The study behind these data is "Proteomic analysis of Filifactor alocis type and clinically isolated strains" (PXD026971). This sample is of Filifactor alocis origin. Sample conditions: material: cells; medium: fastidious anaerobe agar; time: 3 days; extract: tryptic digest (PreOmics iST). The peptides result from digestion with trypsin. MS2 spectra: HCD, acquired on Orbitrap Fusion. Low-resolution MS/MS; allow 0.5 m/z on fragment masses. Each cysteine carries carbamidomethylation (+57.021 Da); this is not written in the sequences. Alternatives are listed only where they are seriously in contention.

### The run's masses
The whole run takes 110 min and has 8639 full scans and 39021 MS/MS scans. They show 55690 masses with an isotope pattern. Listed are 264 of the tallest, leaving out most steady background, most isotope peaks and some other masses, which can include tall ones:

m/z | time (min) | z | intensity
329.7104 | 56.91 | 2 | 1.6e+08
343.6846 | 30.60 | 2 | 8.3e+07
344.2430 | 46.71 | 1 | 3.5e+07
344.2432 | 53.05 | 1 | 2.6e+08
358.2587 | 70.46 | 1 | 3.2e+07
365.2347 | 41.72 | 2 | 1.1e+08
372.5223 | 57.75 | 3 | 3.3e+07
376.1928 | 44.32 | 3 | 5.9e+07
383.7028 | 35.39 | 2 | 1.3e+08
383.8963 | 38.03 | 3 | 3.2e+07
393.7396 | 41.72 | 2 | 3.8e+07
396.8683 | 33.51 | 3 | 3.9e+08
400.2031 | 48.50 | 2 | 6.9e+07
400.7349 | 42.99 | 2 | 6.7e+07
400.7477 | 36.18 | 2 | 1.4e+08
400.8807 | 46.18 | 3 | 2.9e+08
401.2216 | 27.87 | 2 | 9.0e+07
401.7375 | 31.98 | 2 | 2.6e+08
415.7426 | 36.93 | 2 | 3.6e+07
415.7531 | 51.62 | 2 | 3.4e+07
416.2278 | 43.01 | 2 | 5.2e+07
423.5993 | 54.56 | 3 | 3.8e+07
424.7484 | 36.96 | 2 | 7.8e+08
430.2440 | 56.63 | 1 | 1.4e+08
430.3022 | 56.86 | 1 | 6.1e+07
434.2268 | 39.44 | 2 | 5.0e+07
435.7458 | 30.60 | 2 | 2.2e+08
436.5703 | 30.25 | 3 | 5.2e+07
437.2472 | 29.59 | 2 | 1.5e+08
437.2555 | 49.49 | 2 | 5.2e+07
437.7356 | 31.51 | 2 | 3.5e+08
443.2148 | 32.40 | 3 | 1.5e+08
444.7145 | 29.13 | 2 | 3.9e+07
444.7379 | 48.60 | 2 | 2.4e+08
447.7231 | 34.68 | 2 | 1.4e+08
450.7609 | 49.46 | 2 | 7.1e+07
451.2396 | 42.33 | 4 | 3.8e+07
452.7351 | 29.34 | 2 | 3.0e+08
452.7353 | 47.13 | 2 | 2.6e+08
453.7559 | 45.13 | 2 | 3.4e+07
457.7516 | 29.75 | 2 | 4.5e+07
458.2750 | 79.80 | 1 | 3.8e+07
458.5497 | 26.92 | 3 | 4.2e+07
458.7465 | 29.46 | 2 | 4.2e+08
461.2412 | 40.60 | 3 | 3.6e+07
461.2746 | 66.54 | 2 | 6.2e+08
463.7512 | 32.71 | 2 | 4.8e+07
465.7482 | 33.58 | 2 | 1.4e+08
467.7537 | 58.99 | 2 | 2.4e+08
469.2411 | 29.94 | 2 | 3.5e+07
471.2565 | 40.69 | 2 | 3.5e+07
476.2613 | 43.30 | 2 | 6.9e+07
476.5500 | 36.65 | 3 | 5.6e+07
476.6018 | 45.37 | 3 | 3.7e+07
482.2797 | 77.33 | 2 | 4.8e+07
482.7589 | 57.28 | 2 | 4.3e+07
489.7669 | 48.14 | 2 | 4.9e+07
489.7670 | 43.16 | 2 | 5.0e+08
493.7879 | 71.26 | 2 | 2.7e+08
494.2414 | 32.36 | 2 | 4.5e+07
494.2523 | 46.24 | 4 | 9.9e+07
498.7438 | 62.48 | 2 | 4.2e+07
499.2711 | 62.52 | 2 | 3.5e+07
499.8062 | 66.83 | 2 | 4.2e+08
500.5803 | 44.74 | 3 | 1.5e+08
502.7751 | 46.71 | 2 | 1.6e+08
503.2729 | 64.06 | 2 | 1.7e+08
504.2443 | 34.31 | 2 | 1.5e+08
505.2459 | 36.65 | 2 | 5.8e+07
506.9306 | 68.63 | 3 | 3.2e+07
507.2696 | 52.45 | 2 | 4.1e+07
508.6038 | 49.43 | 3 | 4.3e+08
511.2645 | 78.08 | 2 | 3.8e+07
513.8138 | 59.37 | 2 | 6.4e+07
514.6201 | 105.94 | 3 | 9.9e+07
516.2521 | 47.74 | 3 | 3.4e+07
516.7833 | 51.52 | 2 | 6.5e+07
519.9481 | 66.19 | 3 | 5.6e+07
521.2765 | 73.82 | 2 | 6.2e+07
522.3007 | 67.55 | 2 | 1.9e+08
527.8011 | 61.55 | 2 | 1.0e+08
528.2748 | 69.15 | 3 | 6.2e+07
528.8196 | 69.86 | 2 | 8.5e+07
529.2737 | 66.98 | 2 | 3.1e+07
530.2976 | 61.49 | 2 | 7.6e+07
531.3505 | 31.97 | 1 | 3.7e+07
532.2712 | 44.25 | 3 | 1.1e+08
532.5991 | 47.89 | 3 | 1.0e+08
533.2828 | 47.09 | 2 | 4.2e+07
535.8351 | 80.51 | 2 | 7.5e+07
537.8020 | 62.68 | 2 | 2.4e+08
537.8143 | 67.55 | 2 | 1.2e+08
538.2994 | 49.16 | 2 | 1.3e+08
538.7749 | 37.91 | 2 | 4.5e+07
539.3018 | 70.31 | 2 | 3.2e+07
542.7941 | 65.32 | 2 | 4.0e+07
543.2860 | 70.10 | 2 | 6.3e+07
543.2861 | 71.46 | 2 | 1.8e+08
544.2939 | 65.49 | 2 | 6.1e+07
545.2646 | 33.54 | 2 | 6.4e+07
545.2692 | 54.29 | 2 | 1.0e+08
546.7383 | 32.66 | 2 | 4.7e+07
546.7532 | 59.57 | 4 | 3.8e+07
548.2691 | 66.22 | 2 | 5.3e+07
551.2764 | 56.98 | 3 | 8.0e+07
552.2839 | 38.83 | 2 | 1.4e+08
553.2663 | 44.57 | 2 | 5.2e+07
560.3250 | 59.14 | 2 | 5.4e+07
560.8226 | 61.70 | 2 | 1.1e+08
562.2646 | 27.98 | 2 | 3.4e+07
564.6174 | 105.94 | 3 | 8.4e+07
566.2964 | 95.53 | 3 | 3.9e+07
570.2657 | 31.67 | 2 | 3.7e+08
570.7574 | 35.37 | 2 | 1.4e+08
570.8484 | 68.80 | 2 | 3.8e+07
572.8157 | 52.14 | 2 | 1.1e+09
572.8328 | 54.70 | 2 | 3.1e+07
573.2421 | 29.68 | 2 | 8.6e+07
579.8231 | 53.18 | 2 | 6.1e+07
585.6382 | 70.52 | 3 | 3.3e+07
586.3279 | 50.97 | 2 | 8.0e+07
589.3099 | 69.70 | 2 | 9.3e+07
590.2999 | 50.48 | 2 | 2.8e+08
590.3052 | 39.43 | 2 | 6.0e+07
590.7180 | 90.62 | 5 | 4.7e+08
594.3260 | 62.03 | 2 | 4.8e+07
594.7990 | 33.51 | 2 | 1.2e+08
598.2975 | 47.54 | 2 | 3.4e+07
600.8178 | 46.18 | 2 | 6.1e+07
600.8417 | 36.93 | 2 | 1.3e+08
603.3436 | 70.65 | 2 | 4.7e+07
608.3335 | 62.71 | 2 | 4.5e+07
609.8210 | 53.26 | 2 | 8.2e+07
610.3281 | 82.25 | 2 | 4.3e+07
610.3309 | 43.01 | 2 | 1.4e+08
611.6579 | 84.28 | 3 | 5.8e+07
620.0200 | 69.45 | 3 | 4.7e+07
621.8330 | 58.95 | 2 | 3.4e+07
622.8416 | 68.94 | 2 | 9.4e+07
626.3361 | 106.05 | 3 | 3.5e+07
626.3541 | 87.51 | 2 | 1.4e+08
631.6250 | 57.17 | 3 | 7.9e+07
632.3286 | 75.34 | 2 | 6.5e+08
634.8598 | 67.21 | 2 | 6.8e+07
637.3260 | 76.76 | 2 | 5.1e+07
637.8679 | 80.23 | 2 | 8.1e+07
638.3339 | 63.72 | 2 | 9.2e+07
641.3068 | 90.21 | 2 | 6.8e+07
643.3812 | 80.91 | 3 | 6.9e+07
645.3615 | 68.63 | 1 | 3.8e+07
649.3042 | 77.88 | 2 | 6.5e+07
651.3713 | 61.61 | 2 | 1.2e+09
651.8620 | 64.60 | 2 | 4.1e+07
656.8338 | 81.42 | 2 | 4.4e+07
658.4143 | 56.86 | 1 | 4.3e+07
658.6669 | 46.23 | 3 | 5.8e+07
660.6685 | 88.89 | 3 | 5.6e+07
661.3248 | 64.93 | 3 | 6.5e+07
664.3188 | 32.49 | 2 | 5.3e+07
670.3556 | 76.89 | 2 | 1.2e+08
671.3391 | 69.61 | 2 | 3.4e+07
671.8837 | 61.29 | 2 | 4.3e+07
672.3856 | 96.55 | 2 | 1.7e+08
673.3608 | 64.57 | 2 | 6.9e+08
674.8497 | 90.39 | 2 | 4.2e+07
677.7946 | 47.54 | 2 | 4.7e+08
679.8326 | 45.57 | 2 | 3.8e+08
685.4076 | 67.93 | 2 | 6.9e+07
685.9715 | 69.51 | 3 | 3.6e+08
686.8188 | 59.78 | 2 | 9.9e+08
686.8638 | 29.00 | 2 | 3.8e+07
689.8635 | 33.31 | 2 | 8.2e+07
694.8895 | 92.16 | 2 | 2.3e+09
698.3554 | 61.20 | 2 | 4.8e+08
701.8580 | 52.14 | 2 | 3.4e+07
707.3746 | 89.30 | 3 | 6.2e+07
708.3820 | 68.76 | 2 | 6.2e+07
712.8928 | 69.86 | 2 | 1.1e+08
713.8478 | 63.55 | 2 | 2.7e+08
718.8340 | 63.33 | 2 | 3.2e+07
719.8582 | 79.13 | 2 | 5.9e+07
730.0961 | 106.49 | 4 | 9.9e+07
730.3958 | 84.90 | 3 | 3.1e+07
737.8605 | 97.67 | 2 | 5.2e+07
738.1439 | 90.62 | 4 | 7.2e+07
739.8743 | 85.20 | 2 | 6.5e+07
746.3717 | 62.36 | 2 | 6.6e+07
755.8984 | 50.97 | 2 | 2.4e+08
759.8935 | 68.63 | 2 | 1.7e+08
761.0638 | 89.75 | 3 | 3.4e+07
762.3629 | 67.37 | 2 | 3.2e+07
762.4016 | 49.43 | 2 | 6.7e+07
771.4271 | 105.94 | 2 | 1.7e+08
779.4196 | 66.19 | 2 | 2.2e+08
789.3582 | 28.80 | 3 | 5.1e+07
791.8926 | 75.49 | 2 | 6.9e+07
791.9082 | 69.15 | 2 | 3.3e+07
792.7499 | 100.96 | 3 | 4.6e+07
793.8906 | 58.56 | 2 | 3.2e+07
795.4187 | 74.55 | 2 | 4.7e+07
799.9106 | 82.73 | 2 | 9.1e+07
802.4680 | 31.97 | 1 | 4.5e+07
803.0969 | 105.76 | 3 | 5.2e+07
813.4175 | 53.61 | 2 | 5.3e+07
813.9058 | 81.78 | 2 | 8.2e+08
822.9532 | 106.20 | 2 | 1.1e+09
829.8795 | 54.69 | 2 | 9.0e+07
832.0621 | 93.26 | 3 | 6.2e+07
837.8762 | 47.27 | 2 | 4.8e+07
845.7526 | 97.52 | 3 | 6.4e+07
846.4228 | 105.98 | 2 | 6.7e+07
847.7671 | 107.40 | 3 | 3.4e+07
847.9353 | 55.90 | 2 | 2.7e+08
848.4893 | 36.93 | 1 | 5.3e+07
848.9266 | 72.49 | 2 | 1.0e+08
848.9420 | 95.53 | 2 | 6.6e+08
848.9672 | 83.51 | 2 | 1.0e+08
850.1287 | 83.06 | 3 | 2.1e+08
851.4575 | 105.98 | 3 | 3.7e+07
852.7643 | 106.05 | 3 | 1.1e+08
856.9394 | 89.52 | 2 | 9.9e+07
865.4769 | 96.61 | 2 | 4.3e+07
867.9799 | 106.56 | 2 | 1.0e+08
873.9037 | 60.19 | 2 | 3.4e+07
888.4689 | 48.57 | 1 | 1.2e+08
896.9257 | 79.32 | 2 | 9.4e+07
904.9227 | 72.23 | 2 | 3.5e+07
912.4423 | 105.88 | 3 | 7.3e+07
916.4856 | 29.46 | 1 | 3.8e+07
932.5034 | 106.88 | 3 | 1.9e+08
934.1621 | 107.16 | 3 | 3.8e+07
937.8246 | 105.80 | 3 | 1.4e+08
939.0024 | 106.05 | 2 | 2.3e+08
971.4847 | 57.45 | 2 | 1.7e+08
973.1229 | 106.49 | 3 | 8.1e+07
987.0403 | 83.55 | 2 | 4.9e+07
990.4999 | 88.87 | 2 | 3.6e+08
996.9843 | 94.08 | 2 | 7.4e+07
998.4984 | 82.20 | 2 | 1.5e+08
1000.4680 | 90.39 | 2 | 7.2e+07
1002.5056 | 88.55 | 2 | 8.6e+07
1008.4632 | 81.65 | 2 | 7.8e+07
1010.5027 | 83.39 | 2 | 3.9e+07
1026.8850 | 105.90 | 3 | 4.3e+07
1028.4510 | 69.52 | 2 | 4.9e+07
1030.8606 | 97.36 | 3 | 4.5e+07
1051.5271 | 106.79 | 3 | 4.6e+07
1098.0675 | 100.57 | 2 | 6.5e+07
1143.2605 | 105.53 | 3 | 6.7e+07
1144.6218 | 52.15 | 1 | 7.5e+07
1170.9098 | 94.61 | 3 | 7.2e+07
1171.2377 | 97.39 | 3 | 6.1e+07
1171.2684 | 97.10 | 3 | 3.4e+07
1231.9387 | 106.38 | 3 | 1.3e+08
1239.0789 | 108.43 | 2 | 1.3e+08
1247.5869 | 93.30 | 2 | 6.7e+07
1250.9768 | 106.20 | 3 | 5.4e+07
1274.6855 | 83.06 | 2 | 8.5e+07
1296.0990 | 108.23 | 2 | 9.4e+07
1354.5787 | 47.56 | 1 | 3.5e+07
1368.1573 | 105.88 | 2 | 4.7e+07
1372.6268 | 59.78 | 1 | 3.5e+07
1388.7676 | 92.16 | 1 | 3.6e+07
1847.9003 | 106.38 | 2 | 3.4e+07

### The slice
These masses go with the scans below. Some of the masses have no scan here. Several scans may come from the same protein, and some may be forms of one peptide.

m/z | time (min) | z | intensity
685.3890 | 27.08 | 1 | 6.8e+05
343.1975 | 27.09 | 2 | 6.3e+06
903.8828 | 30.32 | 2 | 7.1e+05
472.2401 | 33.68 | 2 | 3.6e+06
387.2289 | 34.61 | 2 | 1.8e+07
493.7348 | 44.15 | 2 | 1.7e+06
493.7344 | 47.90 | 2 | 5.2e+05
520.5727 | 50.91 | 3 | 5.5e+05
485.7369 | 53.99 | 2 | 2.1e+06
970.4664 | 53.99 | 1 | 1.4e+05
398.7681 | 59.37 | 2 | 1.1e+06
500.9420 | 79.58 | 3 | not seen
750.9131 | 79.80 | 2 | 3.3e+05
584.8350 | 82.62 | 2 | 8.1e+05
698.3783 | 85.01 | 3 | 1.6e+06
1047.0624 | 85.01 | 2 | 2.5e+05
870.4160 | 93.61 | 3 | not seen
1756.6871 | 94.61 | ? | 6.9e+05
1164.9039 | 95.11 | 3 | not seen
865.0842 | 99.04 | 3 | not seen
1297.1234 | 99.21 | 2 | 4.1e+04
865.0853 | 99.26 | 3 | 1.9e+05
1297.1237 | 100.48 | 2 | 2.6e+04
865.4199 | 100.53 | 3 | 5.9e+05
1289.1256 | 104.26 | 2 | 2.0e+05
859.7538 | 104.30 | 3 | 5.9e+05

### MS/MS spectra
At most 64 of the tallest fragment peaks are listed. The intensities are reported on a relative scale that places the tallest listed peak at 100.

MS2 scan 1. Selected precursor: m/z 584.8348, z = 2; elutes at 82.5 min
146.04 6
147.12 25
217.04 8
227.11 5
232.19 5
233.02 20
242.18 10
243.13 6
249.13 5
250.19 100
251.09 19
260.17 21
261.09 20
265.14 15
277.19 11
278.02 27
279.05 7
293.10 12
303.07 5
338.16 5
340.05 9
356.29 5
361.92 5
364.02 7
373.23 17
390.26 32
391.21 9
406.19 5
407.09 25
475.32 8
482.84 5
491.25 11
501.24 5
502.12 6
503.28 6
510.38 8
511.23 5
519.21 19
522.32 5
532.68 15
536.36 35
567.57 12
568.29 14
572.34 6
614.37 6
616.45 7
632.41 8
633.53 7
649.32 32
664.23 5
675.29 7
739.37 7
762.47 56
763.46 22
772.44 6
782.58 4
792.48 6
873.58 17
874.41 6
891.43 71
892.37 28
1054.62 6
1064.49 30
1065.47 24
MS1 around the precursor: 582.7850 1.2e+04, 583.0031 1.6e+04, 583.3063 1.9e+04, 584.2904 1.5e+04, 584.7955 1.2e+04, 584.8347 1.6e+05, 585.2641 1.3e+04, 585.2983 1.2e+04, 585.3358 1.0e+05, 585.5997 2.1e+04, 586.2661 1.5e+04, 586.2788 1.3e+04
Matches: {"NYELIYILK": "almost certain, 99%"}
Interpreted peaks: 250.19 (a2+); 891.43 (y7+); 762.47 (y6+); 536.36 (y4+); 649.32 (y5+); 278.02 (b2+); 407.09 (b3+); 147.12 (y1+); 763.46 (y6+ 13C); 260.17 (y2+); 873.58 (y7-H2O+); 373.23 (y3+); 242.18 (y2-H2O+); 632.41 (y5-NH3+); 1054.62 (y8+); 502.12 (b4-H2O+); 356.29 (y3-NH3+)

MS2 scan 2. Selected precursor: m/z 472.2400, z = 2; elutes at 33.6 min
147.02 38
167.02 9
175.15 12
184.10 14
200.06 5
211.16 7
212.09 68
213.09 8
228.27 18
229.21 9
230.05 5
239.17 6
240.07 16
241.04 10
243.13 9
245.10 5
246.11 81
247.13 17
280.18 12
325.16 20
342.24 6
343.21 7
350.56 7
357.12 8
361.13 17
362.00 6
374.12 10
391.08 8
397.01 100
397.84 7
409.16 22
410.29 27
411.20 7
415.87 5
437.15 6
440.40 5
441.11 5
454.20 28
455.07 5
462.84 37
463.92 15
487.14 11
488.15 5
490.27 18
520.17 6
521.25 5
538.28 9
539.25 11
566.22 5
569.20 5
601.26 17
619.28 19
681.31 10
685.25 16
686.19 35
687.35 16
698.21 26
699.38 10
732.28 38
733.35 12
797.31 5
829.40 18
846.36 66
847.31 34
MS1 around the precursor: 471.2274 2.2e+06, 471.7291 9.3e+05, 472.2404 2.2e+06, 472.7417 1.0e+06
Matches: {"PNLEEDVK": "almost certain, 99%"}
Interpreted peaks: 246.11 (y2+); 212.09 (b2+); 846.36 (y7+); 147.02 (y1+); 732.28 (y6+); 462.84 (p-H2O++); 847.31 (y7+ 13C); 454.20 (b4+); 698.21 (b6+); 325.16 (b3+); 619.28 (y5+); 490.27 (y4+); 361.13 (y3+); 601.26 (y5-H2O+); 184.10 (a2+); 733.35 (y6+ 13C); 699.38 (b6+ 13C); 681.31 (b6-NH3+); 343.21 (y3-H2O+); 437.15 (b4-NH3+); 362.00 (y3+ 13C); 455.07 (b4+ 13C); 566.22 (b5-NH3+); 797.31 (b7+)

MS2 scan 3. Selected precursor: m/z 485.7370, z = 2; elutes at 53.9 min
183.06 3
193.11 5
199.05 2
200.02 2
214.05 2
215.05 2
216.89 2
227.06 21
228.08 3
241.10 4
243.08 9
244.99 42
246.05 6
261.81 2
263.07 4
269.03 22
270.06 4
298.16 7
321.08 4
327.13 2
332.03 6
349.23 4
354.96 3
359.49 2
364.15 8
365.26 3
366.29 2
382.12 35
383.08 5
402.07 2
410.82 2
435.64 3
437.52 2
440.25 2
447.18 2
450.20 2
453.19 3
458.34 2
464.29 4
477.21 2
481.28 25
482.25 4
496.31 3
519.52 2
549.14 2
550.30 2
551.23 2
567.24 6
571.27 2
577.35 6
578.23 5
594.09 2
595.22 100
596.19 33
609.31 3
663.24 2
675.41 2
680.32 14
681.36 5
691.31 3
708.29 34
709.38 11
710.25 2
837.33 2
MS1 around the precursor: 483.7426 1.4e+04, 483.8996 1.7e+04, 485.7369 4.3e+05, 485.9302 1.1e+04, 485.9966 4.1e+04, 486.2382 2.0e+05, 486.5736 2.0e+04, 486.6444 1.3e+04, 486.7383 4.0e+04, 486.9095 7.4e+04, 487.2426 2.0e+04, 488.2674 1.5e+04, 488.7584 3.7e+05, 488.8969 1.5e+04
Matches: {"HMIVNIED": "almost certain, 99%"}
Interpreted peaks: 595.22 (b5+); 244.99 (y2-H2O+); 382.12 (b3+); 708.29 (b6+); 596.19 (b5+ 13C); 481.28 (b4+); 269.03 (b2+); 680.32 (a6+); 709.38 (b6+ 13C); 364.15 (b3-H2O+); 567.24 (a5+); 383.08 (b3+ 13C); 263.07 (y2+); 482.25 (b4+ 13C); 691.31 (b6-NH3+); 453.19 (a4+); 837.33 (b7+)

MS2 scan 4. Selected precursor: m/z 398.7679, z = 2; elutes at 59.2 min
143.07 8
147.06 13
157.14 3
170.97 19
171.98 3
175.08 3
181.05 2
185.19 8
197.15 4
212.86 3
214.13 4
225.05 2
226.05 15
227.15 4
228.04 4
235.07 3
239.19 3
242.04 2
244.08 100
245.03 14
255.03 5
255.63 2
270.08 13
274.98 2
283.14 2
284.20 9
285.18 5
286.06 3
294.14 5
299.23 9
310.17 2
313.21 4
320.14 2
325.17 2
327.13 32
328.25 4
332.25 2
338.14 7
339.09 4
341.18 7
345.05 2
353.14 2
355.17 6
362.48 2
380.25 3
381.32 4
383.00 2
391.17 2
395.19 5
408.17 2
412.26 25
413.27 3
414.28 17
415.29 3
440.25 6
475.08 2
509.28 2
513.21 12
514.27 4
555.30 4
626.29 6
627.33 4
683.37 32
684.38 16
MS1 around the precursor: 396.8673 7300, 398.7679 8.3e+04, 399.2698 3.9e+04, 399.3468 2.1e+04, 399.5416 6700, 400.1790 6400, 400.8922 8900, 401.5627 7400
Matches: {"IGLVGIPK": "almost certain, 99%"}
Interpreted peaks: 244.08 (y2+); 683.37 (y7+); 412.26 (a5+); 170.97 (b2+); 414.28 (y4+); 684.38 (y7+ 13C); 226.05 (y2-H2O+); 147.06 (y1+); 513.21 (y5+); 284.20 (b3+); 143.07 (a2+); 440.25 (b5+); 626.29 (y6+); 514.27 (y5+ 13C); 415.29 (y4+ 13C)

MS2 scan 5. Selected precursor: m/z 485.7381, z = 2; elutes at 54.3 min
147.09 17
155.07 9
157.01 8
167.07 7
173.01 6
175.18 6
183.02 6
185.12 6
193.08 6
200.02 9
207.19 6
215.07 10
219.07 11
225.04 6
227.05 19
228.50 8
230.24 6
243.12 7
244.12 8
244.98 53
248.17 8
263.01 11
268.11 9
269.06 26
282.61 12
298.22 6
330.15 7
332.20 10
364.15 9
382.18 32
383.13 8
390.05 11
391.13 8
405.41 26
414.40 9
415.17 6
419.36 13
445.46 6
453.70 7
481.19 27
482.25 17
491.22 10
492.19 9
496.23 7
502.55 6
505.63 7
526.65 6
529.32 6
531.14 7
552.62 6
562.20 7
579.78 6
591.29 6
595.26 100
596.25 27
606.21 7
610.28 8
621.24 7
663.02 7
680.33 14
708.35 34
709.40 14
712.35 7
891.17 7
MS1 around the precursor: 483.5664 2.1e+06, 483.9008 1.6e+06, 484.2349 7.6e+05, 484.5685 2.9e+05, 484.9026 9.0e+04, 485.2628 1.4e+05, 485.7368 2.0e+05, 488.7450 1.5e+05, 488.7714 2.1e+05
Same precursor as scan 3 and at about the same time. Shared peaks include scan 3's b2+, b3+, b4+, b5+, b6+ and y2+.
Matches: {"HMIVNIED": "almost certain, 98%"}
Interpreted peaks: 595.26 (b5+); 244.98 (y2-H2O+); 708.35 (b6+); 382.18 (b3+); 596.25 (b5+ 13C); 481.19 (b4+); 269.06 (b2+); 680.33 (a6+); 709.40 (b6+ 13C); 419.36 (b7++); 263.01 (y2+); 364.15 (b3-H2O+); 383.13 (b3+ 13C)

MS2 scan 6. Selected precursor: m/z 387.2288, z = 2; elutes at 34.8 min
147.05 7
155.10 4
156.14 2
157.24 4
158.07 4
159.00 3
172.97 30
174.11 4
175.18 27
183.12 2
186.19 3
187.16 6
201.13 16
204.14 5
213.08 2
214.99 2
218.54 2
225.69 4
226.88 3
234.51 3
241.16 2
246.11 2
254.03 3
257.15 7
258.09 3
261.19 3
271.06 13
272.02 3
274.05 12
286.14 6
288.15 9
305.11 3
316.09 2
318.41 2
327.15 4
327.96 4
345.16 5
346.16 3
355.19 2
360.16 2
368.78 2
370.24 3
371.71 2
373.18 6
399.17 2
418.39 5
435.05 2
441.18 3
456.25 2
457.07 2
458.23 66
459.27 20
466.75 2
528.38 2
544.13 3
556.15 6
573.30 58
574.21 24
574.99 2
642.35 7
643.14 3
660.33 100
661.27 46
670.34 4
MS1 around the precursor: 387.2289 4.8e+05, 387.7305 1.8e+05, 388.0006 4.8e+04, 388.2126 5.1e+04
Matches: {"ISDAVIR": "almost certain, 99%"}
Interpreted peaks: 660.33 (y6+); 458.23 (y4+); 573.30 (y5+); 661.27 (y6+ 13C); 172.97 (a2+); 175.18 (y1+); 574.21 (y5+ 13C); 459.27 (y4+ 13C); 201.13 (b2+); 271.06 (y2-NH3+); 288.15 (y2+ or a3+); 642.35 (y6-H2O+); 158.07 (y1-NH3+); 370.24 (y3-NH3+); 316.09 (b3+); 183.12 (b2-H2O+)

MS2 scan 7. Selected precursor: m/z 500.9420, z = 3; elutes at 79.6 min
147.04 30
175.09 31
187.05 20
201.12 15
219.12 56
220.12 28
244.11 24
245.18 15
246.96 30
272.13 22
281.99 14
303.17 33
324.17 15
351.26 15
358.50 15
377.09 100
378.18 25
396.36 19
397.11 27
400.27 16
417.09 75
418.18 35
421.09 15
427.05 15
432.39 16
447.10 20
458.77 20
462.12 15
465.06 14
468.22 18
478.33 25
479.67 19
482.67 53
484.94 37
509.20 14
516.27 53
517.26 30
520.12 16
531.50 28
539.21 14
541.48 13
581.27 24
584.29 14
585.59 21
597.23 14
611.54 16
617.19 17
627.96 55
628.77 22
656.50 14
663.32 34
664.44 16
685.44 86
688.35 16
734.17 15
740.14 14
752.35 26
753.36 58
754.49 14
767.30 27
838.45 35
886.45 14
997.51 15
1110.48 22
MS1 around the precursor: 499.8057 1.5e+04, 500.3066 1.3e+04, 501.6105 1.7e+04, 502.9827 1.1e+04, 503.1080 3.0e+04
Matches: {"VPISALGEAFVNGAR": "almost certain, 99%"}
Interpreted peaks: 417.09 (y4+); 516.27 (y5+); 838.45 (b9+); 663.32 (y6+); 303.17 (y3+); 175.09 (y1+); 397.11 (b4+); 581.27 (b6+); 468.22 (b5+); 432.39 (y8++); 664.44 (y6+ 13C)

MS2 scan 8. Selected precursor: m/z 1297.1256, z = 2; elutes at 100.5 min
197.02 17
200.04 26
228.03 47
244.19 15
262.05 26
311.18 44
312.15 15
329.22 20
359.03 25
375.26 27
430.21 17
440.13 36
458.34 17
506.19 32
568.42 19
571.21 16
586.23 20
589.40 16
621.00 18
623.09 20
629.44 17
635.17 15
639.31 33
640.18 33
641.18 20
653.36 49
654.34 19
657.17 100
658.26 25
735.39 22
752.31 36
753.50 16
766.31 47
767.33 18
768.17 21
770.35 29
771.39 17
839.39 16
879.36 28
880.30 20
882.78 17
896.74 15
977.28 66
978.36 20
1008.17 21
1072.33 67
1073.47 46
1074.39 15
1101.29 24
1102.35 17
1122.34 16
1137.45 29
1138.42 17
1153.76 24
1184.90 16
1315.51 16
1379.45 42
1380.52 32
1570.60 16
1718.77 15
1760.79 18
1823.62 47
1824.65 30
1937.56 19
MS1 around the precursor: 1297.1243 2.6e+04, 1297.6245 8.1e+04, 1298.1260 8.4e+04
Matches: {"NLTEQAISDEINQEELLM(+15.99)MLDK": "highly likely, 95%", "NLTEQAISDEINQEELLMM(+15.99)LDK": "less likely, 5%"}
The site of the modification is ambiguous.
Interpreted peaks (first sequence): 657.17 (b6+); 653.36 (y5+); 228.03 (b2+); 766.31 (y6+); 1823.62 (y15+); 311.18 (b3-H2O+); 1379.45 (y11+); 752.31 (b7-H2O+); 440.13 (b4-H2O+); 640.18 (b6-NH3+); 639.31 (b6-H2O+); 1380.52 (y11+ 13C); 506.19 (y4+); 1824.65 (y15+ 13C); 1137.45 (y9+); 770.35 (b7+); 879.36 (y7+); 375.26 (y3+); 262.05 (y2+); 200.04 (a2+); 658.26 (b6+ 13C); 1101.29 (b10+); 329.22 (b3+); 586.23 (b5+); 880.30 (y7+ 13C); 654.34 (y5+ 13C); 767.33 (y6+ 13C); 1138.42 (y9+ 13C); 1102.35 (b10+ 13C); 430.21 (a4+); 771.39 (b7+ 13C); 839.39 (b8-H2O+); 753.50 (b7-H2O+ 13C); 1718.77 (y14-H2O+); 635.17 (y5-H2O+)

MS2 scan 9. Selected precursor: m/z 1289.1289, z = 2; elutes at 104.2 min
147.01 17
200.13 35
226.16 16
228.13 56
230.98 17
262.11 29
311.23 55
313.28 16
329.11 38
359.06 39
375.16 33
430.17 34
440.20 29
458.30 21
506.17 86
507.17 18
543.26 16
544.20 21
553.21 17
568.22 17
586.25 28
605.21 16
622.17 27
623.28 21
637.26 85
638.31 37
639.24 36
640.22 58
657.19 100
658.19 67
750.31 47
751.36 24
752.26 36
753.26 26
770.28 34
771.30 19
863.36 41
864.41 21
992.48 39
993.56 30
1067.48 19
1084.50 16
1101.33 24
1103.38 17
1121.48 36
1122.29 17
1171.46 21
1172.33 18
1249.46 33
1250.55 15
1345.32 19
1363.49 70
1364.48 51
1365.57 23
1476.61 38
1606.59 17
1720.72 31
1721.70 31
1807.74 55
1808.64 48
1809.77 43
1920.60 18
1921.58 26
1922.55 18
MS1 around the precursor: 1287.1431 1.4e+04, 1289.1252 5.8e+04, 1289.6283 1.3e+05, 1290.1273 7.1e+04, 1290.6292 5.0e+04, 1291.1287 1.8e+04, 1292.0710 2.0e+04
Relative to scan 8, this peptide measures about 15.99 Da lighter. Shared peaks include scan 8's b3+, b5+, b6+, b7+, b10+, y2+, y3+ and y4+. Moved by the same mass: scan 8's y5+ to 637.26, y6+ to 750.31, y7+ to 863.36, y9+ to 1121.48, y11+ to 1363.49.
Matches: {"NLTEQAISDEINQEELLMMLDK": "almost certain, 99%"}
Interpreted peaks: 657.19 (b6+); 506.17 (y4+); 637.26 (y5+); 1363.49 (y11+); 640.22 (b6-NH3+); 228.13 (b2+); 1807.74 (y15+); 1364.48 (y11+ 13C); 1808.64 (y15+ 13C); 750.31 (y6+); 863.36 (y7+); 992.48 (y8+); 1476.61 (y12+); 329.11 (b3+); 638.31 (y5+ 13C); 1121.48 (y9+); 752.26 (b7-H2O+); 200.13 (a2+); 770.28 (b7+); 430.17 (a4+); 1249.46 (y10+); 375.16 (y3+); 1720.72 (y14+); 1721.70 (y14+ 13C); 993.56 (y8+ 13C); 440.20 (b4-H2O+); 262.11 (y2+); 586.25 (b5+); 1101.33 (b10+); 751.36 (y6+ 13C); 458.30 (b4+); 864.41 (y7+ 13C); 771.30 (b7+ 13C); 507.17 (y4+ 13C); 147.01 (y1+); 568.22 (b5-H2O+); 1103.38 (y9-H2O+); 1122.29 (y9+ 13C); 1084.50 (b10-NH3+); 1250.55 (y10+ 13C)

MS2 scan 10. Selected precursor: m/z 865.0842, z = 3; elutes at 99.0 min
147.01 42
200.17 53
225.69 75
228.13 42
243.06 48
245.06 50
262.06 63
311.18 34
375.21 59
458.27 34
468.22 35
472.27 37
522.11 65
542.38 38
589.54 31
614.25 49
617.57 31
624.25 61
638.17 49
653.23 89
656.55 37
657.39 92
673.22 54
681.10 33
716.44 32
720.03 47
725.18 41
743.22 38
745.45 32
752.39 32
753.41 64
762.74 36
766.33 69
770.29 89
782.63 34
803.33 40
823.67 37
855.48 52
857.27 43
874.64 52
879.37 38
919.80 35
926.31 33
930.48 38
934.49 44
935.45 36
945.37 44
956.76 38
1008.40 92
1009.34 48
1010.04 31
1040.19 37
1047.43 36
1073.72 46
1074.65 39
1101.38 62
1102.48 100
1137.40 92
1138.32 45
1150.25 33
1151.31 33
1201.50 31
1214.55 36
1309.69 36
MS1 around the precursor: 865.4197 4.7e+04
The same neutral mass as scan 8, at another charge. A modification may sit on another residue here, which would move the fragments between the two sites. Recurring here: that scan's b7+, b10+, y2+, y3+, y5+, y6+, y7+ and y9+.
Matches: {"NLTEQAISDEINQEELLMM(+15.99)LDK": "highly likely, 85%", "NLTEQAISDEINQEELLM(+15.99)MLDK": "less likely, 10%"}
The site of the modification is ambiguous.
Interpreted peaks (first sequence): 1137.40 (y9+); 1008.40 (y8+); 770.29 (b7+); 653.23 (y5+); 766.33 (y6+); 522.11 (y4+); 262.06 (y2+); 1101.38 (b10+); 375.21 (y3+); 1009.34 (y8+ 13C); 1138.32 (y9+ 13C); 857.27 (b8+); 147.01 (y1+); 228.13 (b2+); 879.37 (y7+); 1214.55 (b11+)

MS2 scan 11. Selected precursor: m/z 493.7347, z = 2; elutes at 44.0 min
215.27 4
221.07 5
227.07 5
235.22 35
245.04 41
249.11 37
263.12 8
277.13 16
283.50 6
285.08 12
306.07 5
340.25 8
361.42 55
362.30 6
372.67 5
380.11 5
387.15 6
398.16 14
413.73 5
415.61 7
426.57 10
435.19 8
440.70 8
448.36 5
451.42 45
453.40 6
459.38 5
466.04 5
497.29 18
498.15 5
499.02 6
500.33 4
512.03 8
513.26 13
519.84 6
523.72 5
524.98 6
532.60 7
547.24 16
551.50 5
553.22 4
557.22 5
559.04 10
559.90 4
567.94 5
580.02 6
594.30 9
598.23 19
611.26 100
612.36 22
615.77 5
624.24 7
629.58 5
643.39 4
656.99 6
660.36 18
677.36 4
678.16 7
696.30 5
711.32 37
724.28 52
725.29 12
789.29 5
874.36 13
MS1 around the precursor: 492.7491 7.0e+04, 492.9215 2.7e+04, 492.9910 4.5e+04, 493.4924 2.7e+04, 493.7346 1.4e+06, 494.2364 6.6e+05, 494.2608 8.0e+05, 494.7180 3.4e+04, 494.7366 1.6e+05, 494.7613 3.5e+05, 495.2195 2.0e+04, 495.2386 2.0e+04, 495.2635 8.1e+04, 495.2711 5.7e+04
Against scan 5, the neutral mass is about 15.99 Da heavier. The peaks in common include that scan's y2+. Moved by the same mass: that scan's b2+ to 285.08, b3+ to 398.16, b4+ to 497.29, b5+ to 611.26, b6+ to 724.28.
Matches: {"HM(+15.99)IVNIED": "highly likely, 95%"}
Interpreted peaks: 611.26 (b5+); 724.28 (b6+); 245.04 (y2-H2O+); 249.11 (b4++); 612.36 (b5+ 13C); 497.29 (b4+); 398.16 (b3+); 285.08 (b2+); 725.29 (b6+ 13C); 594.30 (b5-NH3+); 263.12 (y2+); 380.11 (b3-H2O+); 498.15 (b4+ 13C)

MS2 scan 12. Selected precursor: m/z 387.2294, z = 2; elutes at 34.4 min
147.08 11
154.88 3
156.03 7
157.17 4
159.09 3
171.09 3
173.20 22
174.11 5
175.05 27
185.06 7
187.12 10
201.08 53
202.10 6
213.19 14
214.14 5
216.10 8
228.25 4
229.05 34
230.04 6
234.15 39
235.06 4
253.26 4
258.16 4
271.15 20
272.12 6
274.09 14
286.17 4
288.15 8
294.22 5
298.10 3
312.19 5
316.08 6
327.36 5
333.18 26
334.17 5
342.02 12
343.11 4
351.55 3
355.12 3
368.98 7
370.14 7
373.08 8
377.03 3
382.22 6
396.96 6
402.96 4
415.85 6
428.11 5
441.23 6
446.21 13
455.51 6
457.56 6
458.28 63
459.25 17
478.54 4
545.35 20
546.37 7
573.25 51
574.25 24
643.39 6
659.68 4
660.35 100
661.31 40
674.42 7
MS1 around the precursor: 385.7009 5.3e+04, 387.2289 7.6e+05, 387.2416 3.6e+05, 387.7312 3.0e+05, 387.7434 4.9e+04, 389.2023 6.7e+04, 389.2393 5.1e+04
The same precursor as scan 6 and at about the same time. The peaks in common include scan 6's b2+, b3+, y1+, y4+, y5+ and y6+.
Matches: {"ISDAVIR": "almost certain, 98%"}
Interpreted peaks: 660.35 (y6+); 458.28 (y4+); 201.08 (b2+); 573.25 (y5+); 661.31 (y6+ 13C); 175.05 (y1+); 574.25 (y5+ 13C); 173.20 (a2+); 271.15 (y2-NH3+); 459.25 (y4+ 13C); 316.08 (b3+); 441.23 (y4-NH3+); 298.10 (b3-H2O+)

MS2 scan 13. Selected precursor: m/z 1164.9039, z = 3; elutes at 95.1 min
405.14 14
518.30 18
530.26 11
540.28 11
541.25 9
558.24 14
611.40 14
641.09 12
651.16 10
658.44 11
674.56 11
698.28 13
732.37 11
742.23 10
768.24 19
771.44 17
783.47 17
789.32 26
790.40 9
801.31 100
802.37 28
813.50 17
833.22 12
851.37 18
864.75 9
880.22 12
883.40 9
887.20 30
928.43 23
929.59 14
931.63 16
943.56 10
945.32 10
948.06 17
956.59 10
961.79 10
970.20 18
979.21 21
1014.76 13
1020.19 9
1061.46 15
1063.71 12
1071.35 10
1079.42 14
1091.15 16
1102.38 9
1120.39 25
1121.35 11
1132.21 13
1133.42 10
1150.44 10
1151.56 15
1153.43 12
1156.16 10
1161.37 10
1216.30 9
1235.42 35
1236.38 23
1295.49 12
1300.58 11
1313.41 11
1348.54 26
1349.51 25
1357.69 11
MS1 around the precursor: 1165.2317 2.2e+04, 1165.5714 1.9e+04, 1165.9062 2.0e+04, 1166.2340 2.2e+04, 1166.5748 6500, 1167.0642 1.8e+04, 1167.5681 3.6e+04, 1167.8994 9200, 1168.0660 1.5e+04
Matches: no reliable match

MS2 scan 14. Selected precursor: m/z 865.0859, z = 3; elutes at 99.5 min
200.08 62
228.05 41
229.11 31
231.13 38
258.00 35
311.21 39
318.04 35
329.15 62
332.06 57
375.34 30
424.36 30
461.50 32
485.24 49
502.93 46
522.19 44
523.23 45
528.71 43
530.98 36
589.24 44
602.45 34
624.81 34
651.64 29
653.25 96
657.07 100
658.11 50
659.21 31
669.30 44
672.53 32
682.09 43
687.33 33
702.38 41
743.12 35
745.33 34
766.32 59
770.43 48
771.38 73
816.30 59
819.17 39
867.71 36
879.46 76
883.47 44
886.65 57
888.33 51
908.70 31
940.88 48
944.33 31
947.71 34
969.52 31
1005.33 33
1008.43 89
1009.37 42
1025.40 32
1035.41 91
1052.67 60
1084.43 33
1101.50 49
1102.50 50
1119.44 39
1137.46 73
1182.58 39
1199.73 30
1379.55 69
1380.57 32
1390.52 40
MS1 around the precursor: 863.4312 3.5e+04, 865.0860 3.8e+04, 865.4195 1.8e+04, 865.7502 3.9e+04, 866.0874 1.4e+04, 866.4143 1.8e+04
Same neutral mass as scan 8, in a different charge state. A modification may sit on another residue here, which would move the fragments between the two sites. Recurring here: that scan's b7+, b10+, y3+, y5+, y6+, y7+, y9+ and y11+.
Matches: {"NLTEQAISDEINQEELLMM(+15.99)LDK": "highly likely, 95%"}
Interpreted peaks: 653.25 (y5+); 1008.43 (y8+); 879.46 (y7+); 1137.46 (y9+); 1379.55 (y11+); 200.08 (a2+); 329.15 (b3+); 766.32 (y6+); 1101.50 (b10+); 770.43 (b7+); 522.19 (y4+); 1009.37 (y8+ 13C); 228.05 (b2+); 1380.57 (y11+ 13C); 375.34 (y3+)

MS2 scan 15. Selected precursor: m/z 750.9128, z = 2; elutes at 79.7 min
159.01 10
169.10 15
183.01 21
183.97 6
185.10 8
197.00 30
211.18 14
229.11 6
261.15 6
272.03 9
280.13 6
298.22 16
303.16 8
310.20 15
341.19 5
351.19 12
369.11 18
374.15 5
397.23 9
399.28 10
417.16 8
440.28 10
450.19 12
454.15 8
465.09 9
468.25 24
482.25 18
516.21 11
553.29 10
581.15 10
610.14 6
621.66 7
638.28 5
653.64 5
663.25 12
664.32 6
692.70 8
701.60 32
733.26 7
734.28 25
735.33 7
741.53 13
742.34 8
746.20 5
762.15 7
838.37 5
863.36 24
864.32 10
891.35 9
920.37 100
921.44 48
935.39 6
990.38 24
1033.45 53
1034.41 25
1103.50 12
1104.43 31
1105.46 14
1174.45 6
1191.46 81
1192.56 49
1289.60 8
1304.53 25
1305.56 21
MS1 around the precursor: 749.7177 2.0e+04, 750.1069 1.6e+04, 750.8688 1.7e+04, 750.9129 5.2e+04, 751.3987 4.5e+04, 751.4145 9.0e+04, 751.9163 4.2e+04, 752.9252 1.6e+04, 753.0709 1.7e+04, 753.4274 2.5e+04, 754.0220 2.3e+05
Same neutral mass as scan 7, at another charge and at about the same time. Recurring here: scan 7's b4+, b5+, b6+, b9+, y3+, y4+, y5+ and y6+.
Matches: {"VPISALGEAFVNGAR": "almost certain, 99%"}
Interpreted peaks: 920.37 (y9+); 1191.46 (y12+); 1033.45 (y10+); 1192.56 (y12+ 13C); 921.44 (y9+ 13C); 701.60 (y14++); 1104.43 (y11+); 197.00 (b2+); 1034.41 (y10+ 13C); 734.28 (y7+); 1304.53 (y13+); 863.36 (y8+); 468.25 (b5+); 1305.56 (y13+ 13C); 369.11 (a4+); 169.10 (a2+); 310.20 (b3+); 1105.46 (y11+ 13C); 450.19 (b5-H2O+); 663.25 (y6+); 516.21 (y5+); 553.29 (a6+); 864.32 (y8+ 13C); 581.15 (b6+); 440.28 (a5+); 397.23 (b4+); 303.16 (y3+); 417.16 (y4+); 735.33 (y7+ 13C); 664.32 (y6+ 13C); 1174.45 (y12-NH3+); 229.11 (y2-NH3+); 638.28 (b7+); 838.37 (b9+)

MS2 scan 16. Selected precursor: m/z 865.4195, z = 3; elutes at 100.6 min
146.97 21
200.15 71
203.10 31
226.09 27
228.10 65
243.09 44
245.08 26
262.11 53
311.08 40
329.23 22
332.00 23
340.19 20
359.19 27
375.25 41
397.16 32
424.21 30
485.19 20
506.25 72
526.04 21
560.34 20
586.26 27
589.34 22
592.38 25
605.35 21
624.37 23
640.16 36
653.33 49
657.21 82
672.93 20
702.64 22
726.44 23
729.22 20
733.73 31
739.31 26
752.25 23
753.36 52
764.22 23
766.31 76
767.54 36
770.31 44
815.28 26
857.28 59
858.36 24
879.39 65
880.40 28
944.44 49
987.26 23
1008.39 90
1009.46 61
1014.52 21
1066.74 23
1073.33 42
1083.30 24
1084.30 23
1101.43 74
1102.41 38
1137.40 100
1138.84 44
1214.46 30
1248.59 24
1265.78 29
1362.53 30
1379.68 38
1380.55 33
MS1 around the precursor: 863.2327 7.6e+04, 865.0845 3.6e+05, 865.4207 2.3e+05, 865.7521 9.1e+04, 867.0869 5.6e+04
Matches: {"NLTEQAISDEINQEELLM(+15.99)MLDK with an M+1 precursor": "highly likely, 95%"}
Interpreted peaks: 1137.40 (y9+); 1008.39 (y8+); 657.21 (b6+); 766.31 (y6+); 1101.43 (b10+); 506.25 (y4+); 200.15 (a2+); 879.39 (y7+); 228.10 (b2+); 1009.46 (y8+ 13C); 857.28 (b8+); 262.11 (y2+); 653.33 (y5+); 770.31 (b7+); 375.25 (y3+); 311.08 (b3-H2O+); 1102.41 (b10+ 13C); 1379.68 (y11+); 1380.55 (y11+ 13C); 1214.46 (b11+); 1362.53 (y11-NH3+); 880.40 (y7+ 13C); 586.26 (b5+); 245.08 (y2-NH3+); 1248.59 (y10-NH3+); 858.36 (b8+ 13C); 752.25 (b7-H2O+); 329.23 (b3+ or b6++); 146.97 (y1+); 729.22 (b13++)

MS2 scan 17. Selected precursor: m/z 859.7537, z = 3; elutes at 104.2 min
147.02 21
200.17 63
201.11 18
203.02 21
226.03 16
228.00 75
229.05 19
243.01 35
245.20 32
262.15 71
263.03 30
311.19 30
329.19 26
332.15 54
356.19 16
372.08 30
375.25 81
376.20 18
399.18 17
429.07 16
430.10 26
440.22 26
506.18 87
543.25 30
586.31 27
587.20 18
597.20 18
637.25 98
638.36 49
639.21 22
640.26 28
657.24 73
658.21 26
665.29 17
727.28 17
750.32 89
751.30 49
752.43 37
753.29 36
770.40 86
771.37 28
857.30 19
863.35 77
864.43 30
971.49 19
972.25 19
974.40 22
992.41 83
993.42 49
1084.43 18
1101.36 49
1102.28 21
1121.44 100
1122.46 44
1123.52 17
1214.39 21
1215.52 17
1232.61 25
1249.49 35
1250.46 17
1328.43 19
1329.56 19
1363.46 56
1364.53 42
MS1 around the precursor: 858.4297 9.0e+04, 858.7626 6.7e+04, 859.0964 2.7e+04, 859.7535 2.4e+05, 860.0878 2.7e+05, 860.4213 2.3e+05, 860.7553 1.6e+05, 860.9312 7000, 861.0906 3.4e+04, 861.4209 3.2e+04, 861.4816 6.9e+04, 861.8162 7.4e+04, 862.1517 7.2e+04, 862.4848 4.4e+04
Same neutral mass as scan 9, in a different charge state and at about the same time. The peaks in common include that scan's y4+, y5+, y6+, y7+, y8+, y9+, y10+ and y11+.
Matches: {"NLTEQAISDEINQEELLMMLDK": "almost certain, 99%"}
Interpreted peaks: 1121.44 (y9+); 637.25 (y5+); 750.32 (y6+); 506.18 (y4+); 770.40 (b7+); 992.41 (y8+); 375.25 (y3+); 863.35 (y7+); 228.00 (b2+); 657.24 (b6+); 262.15 (y2+); 200.17 (a2+); 1363.46 (y11+); 993.42 (y8+ 13C); 751.30 (y6+ 13C); 638.36 (y5+ 13C); 1101.36 (b10+); 1122.46 (y9+ 13C); 1364.53 (y11+ 13C); 1249.49 (y10+); 864.43 (y7+ 13C); 771.37 (b7+ 13C); 640.26 (b6-NH3+); 586.31 (b5+); 658.21 (b6+ 13C); 440.22 (b4-H2O+); 430.10 (a4+); 329.19 (b3+ or b6++); 974.40 (y8-H2O+); 1214.39 (b11+); 1102.28 (b10+ 13C); 147.02 (y1+); 972.25 (b9+); 857.30 (b8+); 1328.43 (b12+); 1329.56 (b12+ 13C); 376.20 (y3+ 13C); 1084.43 (b10-NH3+); 1215.52 (b11+ 13C); 1250.46 (y10+ 13C); 665.29 (b12++)

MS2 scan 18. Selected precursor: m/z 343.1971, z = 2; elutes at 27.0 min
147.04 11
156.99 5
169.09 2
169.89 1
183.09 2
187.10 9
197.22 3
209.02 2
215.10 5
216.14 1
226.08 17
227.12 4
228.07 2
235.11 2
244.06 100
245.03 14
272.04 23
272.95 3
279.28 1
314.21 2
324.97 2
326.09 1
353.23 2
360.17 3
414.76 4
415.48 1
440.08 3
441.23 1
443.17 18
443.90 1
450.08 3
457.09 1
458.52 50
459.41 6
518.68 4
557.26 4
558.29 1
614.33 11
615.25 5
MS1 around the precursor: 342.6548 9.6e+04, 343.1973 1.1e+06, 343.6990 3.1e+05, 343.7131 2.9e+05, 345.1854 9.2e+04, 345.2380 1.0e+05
Matches: {"AGVDVPK": "highly likely, 85%", "anything else": "less likely, 15%"}
Interpreted peaks: 244.06 (y2+); 226.08 (y2-H2O+); 614.33 (y6+); 147.04 (y1+); 615.25 (y6+ 13C); 557.26 (y5+); 558.29 (y5+ 13C)

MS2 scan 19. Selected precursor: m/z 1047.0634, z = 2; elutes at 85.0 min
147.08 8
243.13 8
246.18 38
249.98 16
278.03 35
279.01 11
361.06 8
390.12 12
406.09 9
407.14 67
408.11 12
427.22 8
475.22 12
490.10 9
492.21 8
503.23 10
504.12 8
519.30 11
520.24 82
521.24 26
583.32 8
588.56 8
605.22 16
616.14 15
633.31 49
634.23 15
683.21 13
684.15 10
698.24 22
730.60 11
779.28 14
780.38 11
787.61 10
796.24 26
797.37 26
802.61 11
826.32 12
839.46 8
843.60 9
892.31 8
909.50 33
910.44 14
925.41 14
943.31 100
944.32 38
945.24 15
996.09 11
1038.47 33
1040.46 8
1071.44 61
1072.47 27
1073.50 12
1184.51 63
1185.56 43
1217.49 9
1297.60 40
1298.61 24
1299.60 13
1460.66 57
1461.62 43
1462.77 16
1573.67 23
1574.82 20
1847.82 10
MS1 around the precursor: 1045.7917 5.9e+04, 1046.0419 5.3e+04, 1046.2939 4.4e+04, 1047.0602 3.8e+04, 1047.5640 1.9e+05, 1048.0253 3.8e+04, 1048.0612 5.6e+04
Compared with scan 1, the neutral mass is about 924.46 Da heavier. Shared peaks include scan 1's b2+, b3+ and y1+. Shifted by that mass: scan 1's y2+ to 1184.51 (y10+ here), y3+ to 1297.60 (y11+ here), y4+ to 1460.66 (y12+ here), y5+ to 1573.67 (y13+ here).
Matches: {"NYELIYILKPNLEEDVK": "almost certain, 99%"}
Interpreted peaks: 943.31 (y8+); 520.24 (b4+); 407.14 (b3+); 1184.51 (y10+); 1071.44 (y9+); 1460.66 (y12+); 633.31 (b5+); 1185.56 (y10+ 13C); 1461.62 (y12+ 13C); 1297.60 (y11+); 246.18 (y2+); 944.32 (y8+ 13C); 278.03 (b2+); 909.50 (b7+); 1072.47 (y9+ 13C); 521.24 (b4+ 13C); 796.24 (b6+); 1298.61 (y11+ 13C); 1573.67 (y13+); 1574.82 (y13+ 13C); 605.22 (a5+); 249.98 (a2+); 634.23 (b5+ 13C); 616.14 (b5-NH3+); 910.44 (b7+ 13C); 779.28 (b6-NH3+); 925.41 (y8-H2O+); 390.12 (b3-NH3+); 408.11 (b3+ 13C); 802.61 (b13++); 1847.82 (b15+); 503.23 (b4-NH3+); 787.61 (y13++); 490.10 (y4+); 361.06 (y3+); 892.31 (b7-NH3+); 147.08 (y1+); 492.21 (a4+)

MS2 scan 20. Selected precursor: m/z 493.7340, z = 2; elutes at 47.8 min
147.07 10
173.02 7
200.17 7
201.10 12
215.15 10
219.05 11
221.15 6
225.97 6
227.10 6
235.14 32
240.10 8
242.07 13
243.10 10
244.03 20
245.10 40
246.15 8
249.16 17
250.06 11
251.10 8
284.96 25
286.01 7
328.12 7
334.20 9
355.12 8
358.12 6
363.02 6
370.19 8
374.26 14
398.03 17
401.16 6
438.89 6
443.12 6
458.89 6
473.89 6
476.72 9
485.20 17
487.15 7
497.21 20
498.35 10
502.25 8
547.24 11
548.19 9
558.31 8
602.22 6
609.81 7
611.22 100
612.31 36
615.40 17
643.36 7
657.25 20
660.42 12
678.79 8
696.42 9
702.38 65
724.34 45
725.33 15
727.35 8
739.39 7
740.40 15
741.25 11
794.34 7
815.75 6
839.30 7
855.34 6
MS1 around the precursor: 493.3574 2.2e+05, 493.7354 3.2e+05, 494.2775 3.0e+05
Same precursor as scan 11, but 4 min later. Shared peaks include scan 11's b2+, b3+, b4+, b4++, b5+ and b6+.
Matches: {"HM(+15.99)IVNIED": "almost certain, 99%"}
Interpreted peaks: 611.22 (b5+); 702.38 (y6+); 724.34 (b6+); 612.31 (b5+ 13C); 284.96 (b2+); 497.21 (b4+); 398.03 (b3+); 249.16 (b4++); 725.33 (b6+ 13C); 370.19 (a3+); 358.12 (y3-H2O+)

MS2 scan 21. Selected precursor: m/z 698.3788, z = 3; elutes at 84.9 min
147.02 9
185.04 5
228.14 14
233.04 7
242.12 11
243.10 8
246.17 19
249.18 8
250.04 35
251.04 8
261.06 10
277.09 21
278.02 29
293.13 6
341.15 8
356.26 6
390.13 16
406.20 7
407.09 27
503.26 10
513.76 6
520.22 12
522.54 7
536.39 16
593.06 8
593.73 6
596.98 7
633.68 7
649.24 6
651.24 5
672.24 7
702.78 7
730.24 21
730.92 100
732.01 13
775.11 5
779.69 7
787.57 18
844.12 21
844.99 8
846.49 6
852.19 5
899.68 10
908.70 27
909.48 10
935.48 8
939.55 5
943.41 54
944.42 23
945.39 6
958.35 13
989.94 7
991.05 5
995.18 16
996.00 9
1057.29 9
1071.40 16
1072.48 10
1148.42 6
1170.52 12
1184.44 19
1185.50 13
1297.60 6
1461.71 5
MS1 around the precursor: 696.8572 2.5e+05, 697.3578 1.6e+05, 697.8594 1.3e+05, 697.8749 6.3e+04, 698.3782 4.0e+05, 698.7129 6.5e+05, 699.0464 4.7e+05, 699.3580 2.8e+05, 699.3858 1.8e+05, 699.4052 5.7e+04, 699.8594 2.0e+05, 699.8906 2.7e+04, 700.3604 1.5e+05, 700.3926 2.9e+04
The same neutral mass as scan 19, at another charge and at about the same time. Recurring here: scan 19's b4+, y1+, y2+, y8+, y9+, y10+, y11+ and y13++.
Matches: {"NYELIYILKPNLEEDVK": "almost certain, 99%"}
Interpreted peaks: 730.92 (y12++); 943.41 (y8+); 250.04 (a2+); 278.02 (b2+); 908.70 (y15++); 407.09 (b3+); 944.42 (y8+ 13C); 844.12 (y14++); 246.17 (y2+); 1184.44 (y10+); 787.57 (y13++); 536.39 (y9++); 1071.40 (y9+); 228.14 (y2-H2O+); 1185.50 (y10+ 13C); 520.22 (b4+); 1072.48 (y9+ 13C); 147.02 (y1+); 593.06 (y10++); 989.94 (y16++); 672.24 (b11-H2O++); 1297.60 (y11+); 846.49 (y7+); 649.24 (y11++)

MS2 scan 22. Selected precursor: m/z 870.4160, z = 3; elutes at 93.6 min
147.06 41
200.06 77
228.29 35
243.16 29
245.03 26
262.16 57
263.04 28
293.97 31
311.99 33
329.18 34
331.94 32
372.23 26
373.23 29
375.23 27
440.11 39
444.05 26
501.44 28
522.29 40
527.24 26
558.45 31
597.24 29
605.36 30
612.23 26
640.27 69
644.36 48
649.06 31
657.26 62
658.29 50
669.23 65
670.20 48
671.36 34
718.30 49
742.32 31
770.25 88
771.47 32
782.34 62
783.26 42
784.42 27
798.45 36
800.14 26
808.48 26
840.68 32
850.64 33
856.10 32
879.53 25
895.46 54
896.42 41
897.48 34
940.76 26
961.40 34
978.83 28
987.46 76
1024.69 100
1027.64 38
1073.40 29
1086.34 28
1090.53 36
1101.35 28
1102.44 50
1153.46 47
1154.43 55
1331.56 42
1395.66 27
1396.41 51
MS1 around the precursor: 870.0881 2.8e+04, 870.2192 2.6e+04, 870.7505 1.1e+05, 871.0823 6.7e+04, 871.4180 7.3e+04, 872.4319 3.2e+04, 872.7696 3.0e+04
Against scan 8, this peptide measures about 15.99 Da heavier. Recurring here: that scan's b3+, b6+, b7+, b10+, y2+ and y3+. Moved by the same mass: that scan's y4+ to 522.29, y5+ to 669.23, y6+ to 782.34, y7+ to 895.46, y9+ to 1153.46.
Matches: {"NLTEQAISDEINQEELLM(+15.99)M(+15.99)LDK": "almost certain, 99%"}
Interpreted peaks: 770.25 (b7+); 200.06 (a2+); 640.27 (b6-NH3+); 669.23 (y5+); 657.26 (b6+); 782.34 (y6+); 262.16 (y2+); 895.46 (y7+); 1153.46 (y9+); 147.06 (y1+); 522.29 (y4+); 329.18 (b3+); 1073.40 (a10+); 1101.35 (b10+); 1395.66 (y11+); 375.23 (y3+); 245.03 (y2-NH3+)

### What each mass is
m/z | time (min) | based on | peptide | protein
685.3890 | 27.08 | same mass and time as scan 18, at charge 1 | AGVDVPK | rpsF
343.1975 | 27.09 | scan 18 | AGVDVPK | rpsF
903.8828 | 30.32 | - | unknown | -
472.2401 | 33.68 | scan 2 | PNLEEDVK | rpsF
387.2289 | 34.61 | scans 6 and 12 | ISDAVIR | rpsF
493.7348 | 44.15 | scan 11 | HM(+15.99)IVNIED | rpsF
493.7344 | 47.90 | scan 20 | HM(+15.99)IVNIED | rpsF
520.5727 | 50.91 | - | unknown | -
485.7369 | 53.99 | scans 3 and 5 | HMIVNIED | rpsF
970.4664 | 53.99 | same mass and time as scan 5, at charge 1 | HMIVNIED | rpsF
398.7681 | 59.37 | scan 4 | IGLVGIPK | TRAP transporter, 4TM/12TM fusion protein (D6GPS9)
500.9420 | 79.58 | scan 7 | VPISALGEAFVNGAR | TRAP transporter, 4TM/12TM fusion protein (D6GPS9)
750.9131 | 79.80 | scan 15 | VPISALGEAFVNGAR | TRAP transporter, 4TM/12TM fusion protein (D6GPS9)
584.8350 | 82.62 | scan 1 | NYELIYILK | rpsF
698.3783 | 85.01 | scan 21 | NYELIYILKPNLEEDVK | rpsF
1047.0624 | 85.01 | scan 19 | NYELIYILKPNLEEDVK | rpsF
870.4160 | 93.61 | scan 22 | NLTEQAISDEINQEELLM(+15.99)M(+15.99)LDK | TRAP transporter, 4TM/12TM fusion protein (D6GPS9)
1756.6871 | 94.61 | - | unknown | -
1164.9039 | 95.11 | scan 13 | unknown | -
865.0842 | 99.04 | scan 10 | NLTEQAISDEINQEELLMM(+15.99)LDK (site uncertain) | TRAP transporter, 4TM/12TM fusion protein (D6GPS9)
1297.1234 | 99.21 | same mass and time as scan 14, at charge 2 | NLTEQAISDEINQEELLMM(+15.99)LDK | TRAP transporter, 4TM/12TM fusion protein (D6GPS9)
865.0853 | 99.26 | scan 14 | NLTEQAISDEINQEELLMM(+15.99)LDK | TRAP transporter, 4TM/12TM fusion protein (D6GPS9)
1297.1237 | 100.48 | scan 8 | NLTEQAISDEINQEELLM(+15.99)MLDK (site uncertain) | TRAP transporter, 4TM/12TM fusion protein (D6GPS9)
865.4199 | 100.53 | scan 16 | NLTEQAISDEINQEELLM(+15.99)MLDK with an M+1 precursor | TRAP transporter, 4TM/12TM fusion protein (D6GPS9)
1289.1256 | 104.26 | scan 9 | NLTEQAISDEINQEELLMMLDK | TRAP transporter, 4TM/12TM fusion protein (D6GPS9)
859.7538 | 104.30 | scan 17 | NLTEQAISDEINQEELLMMLDK | TRAP transporter, 4TM/12TM fusion protein (D6GPS9)

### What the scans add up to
- Scans 1, 2, 3, 5, 6, 11, 12, 18, 19, 20 and 21: 6 peptides of Small ribosomal subunit protein bS6 (rpsF, D6GT01). These scans cover residues 3-19, 67-73 and 81-95 of its 95 residues.
- Scans 4, 7, 8, 9, 10, 14, 15, 16, 17 and 22: 3 peptides of TRAP transporter, 4TM/12TM fusion protein (HMPREF0389_00702, D6GPS9). These scans cover residues 11-32, 351-358 and 414-428 of its 655 residues.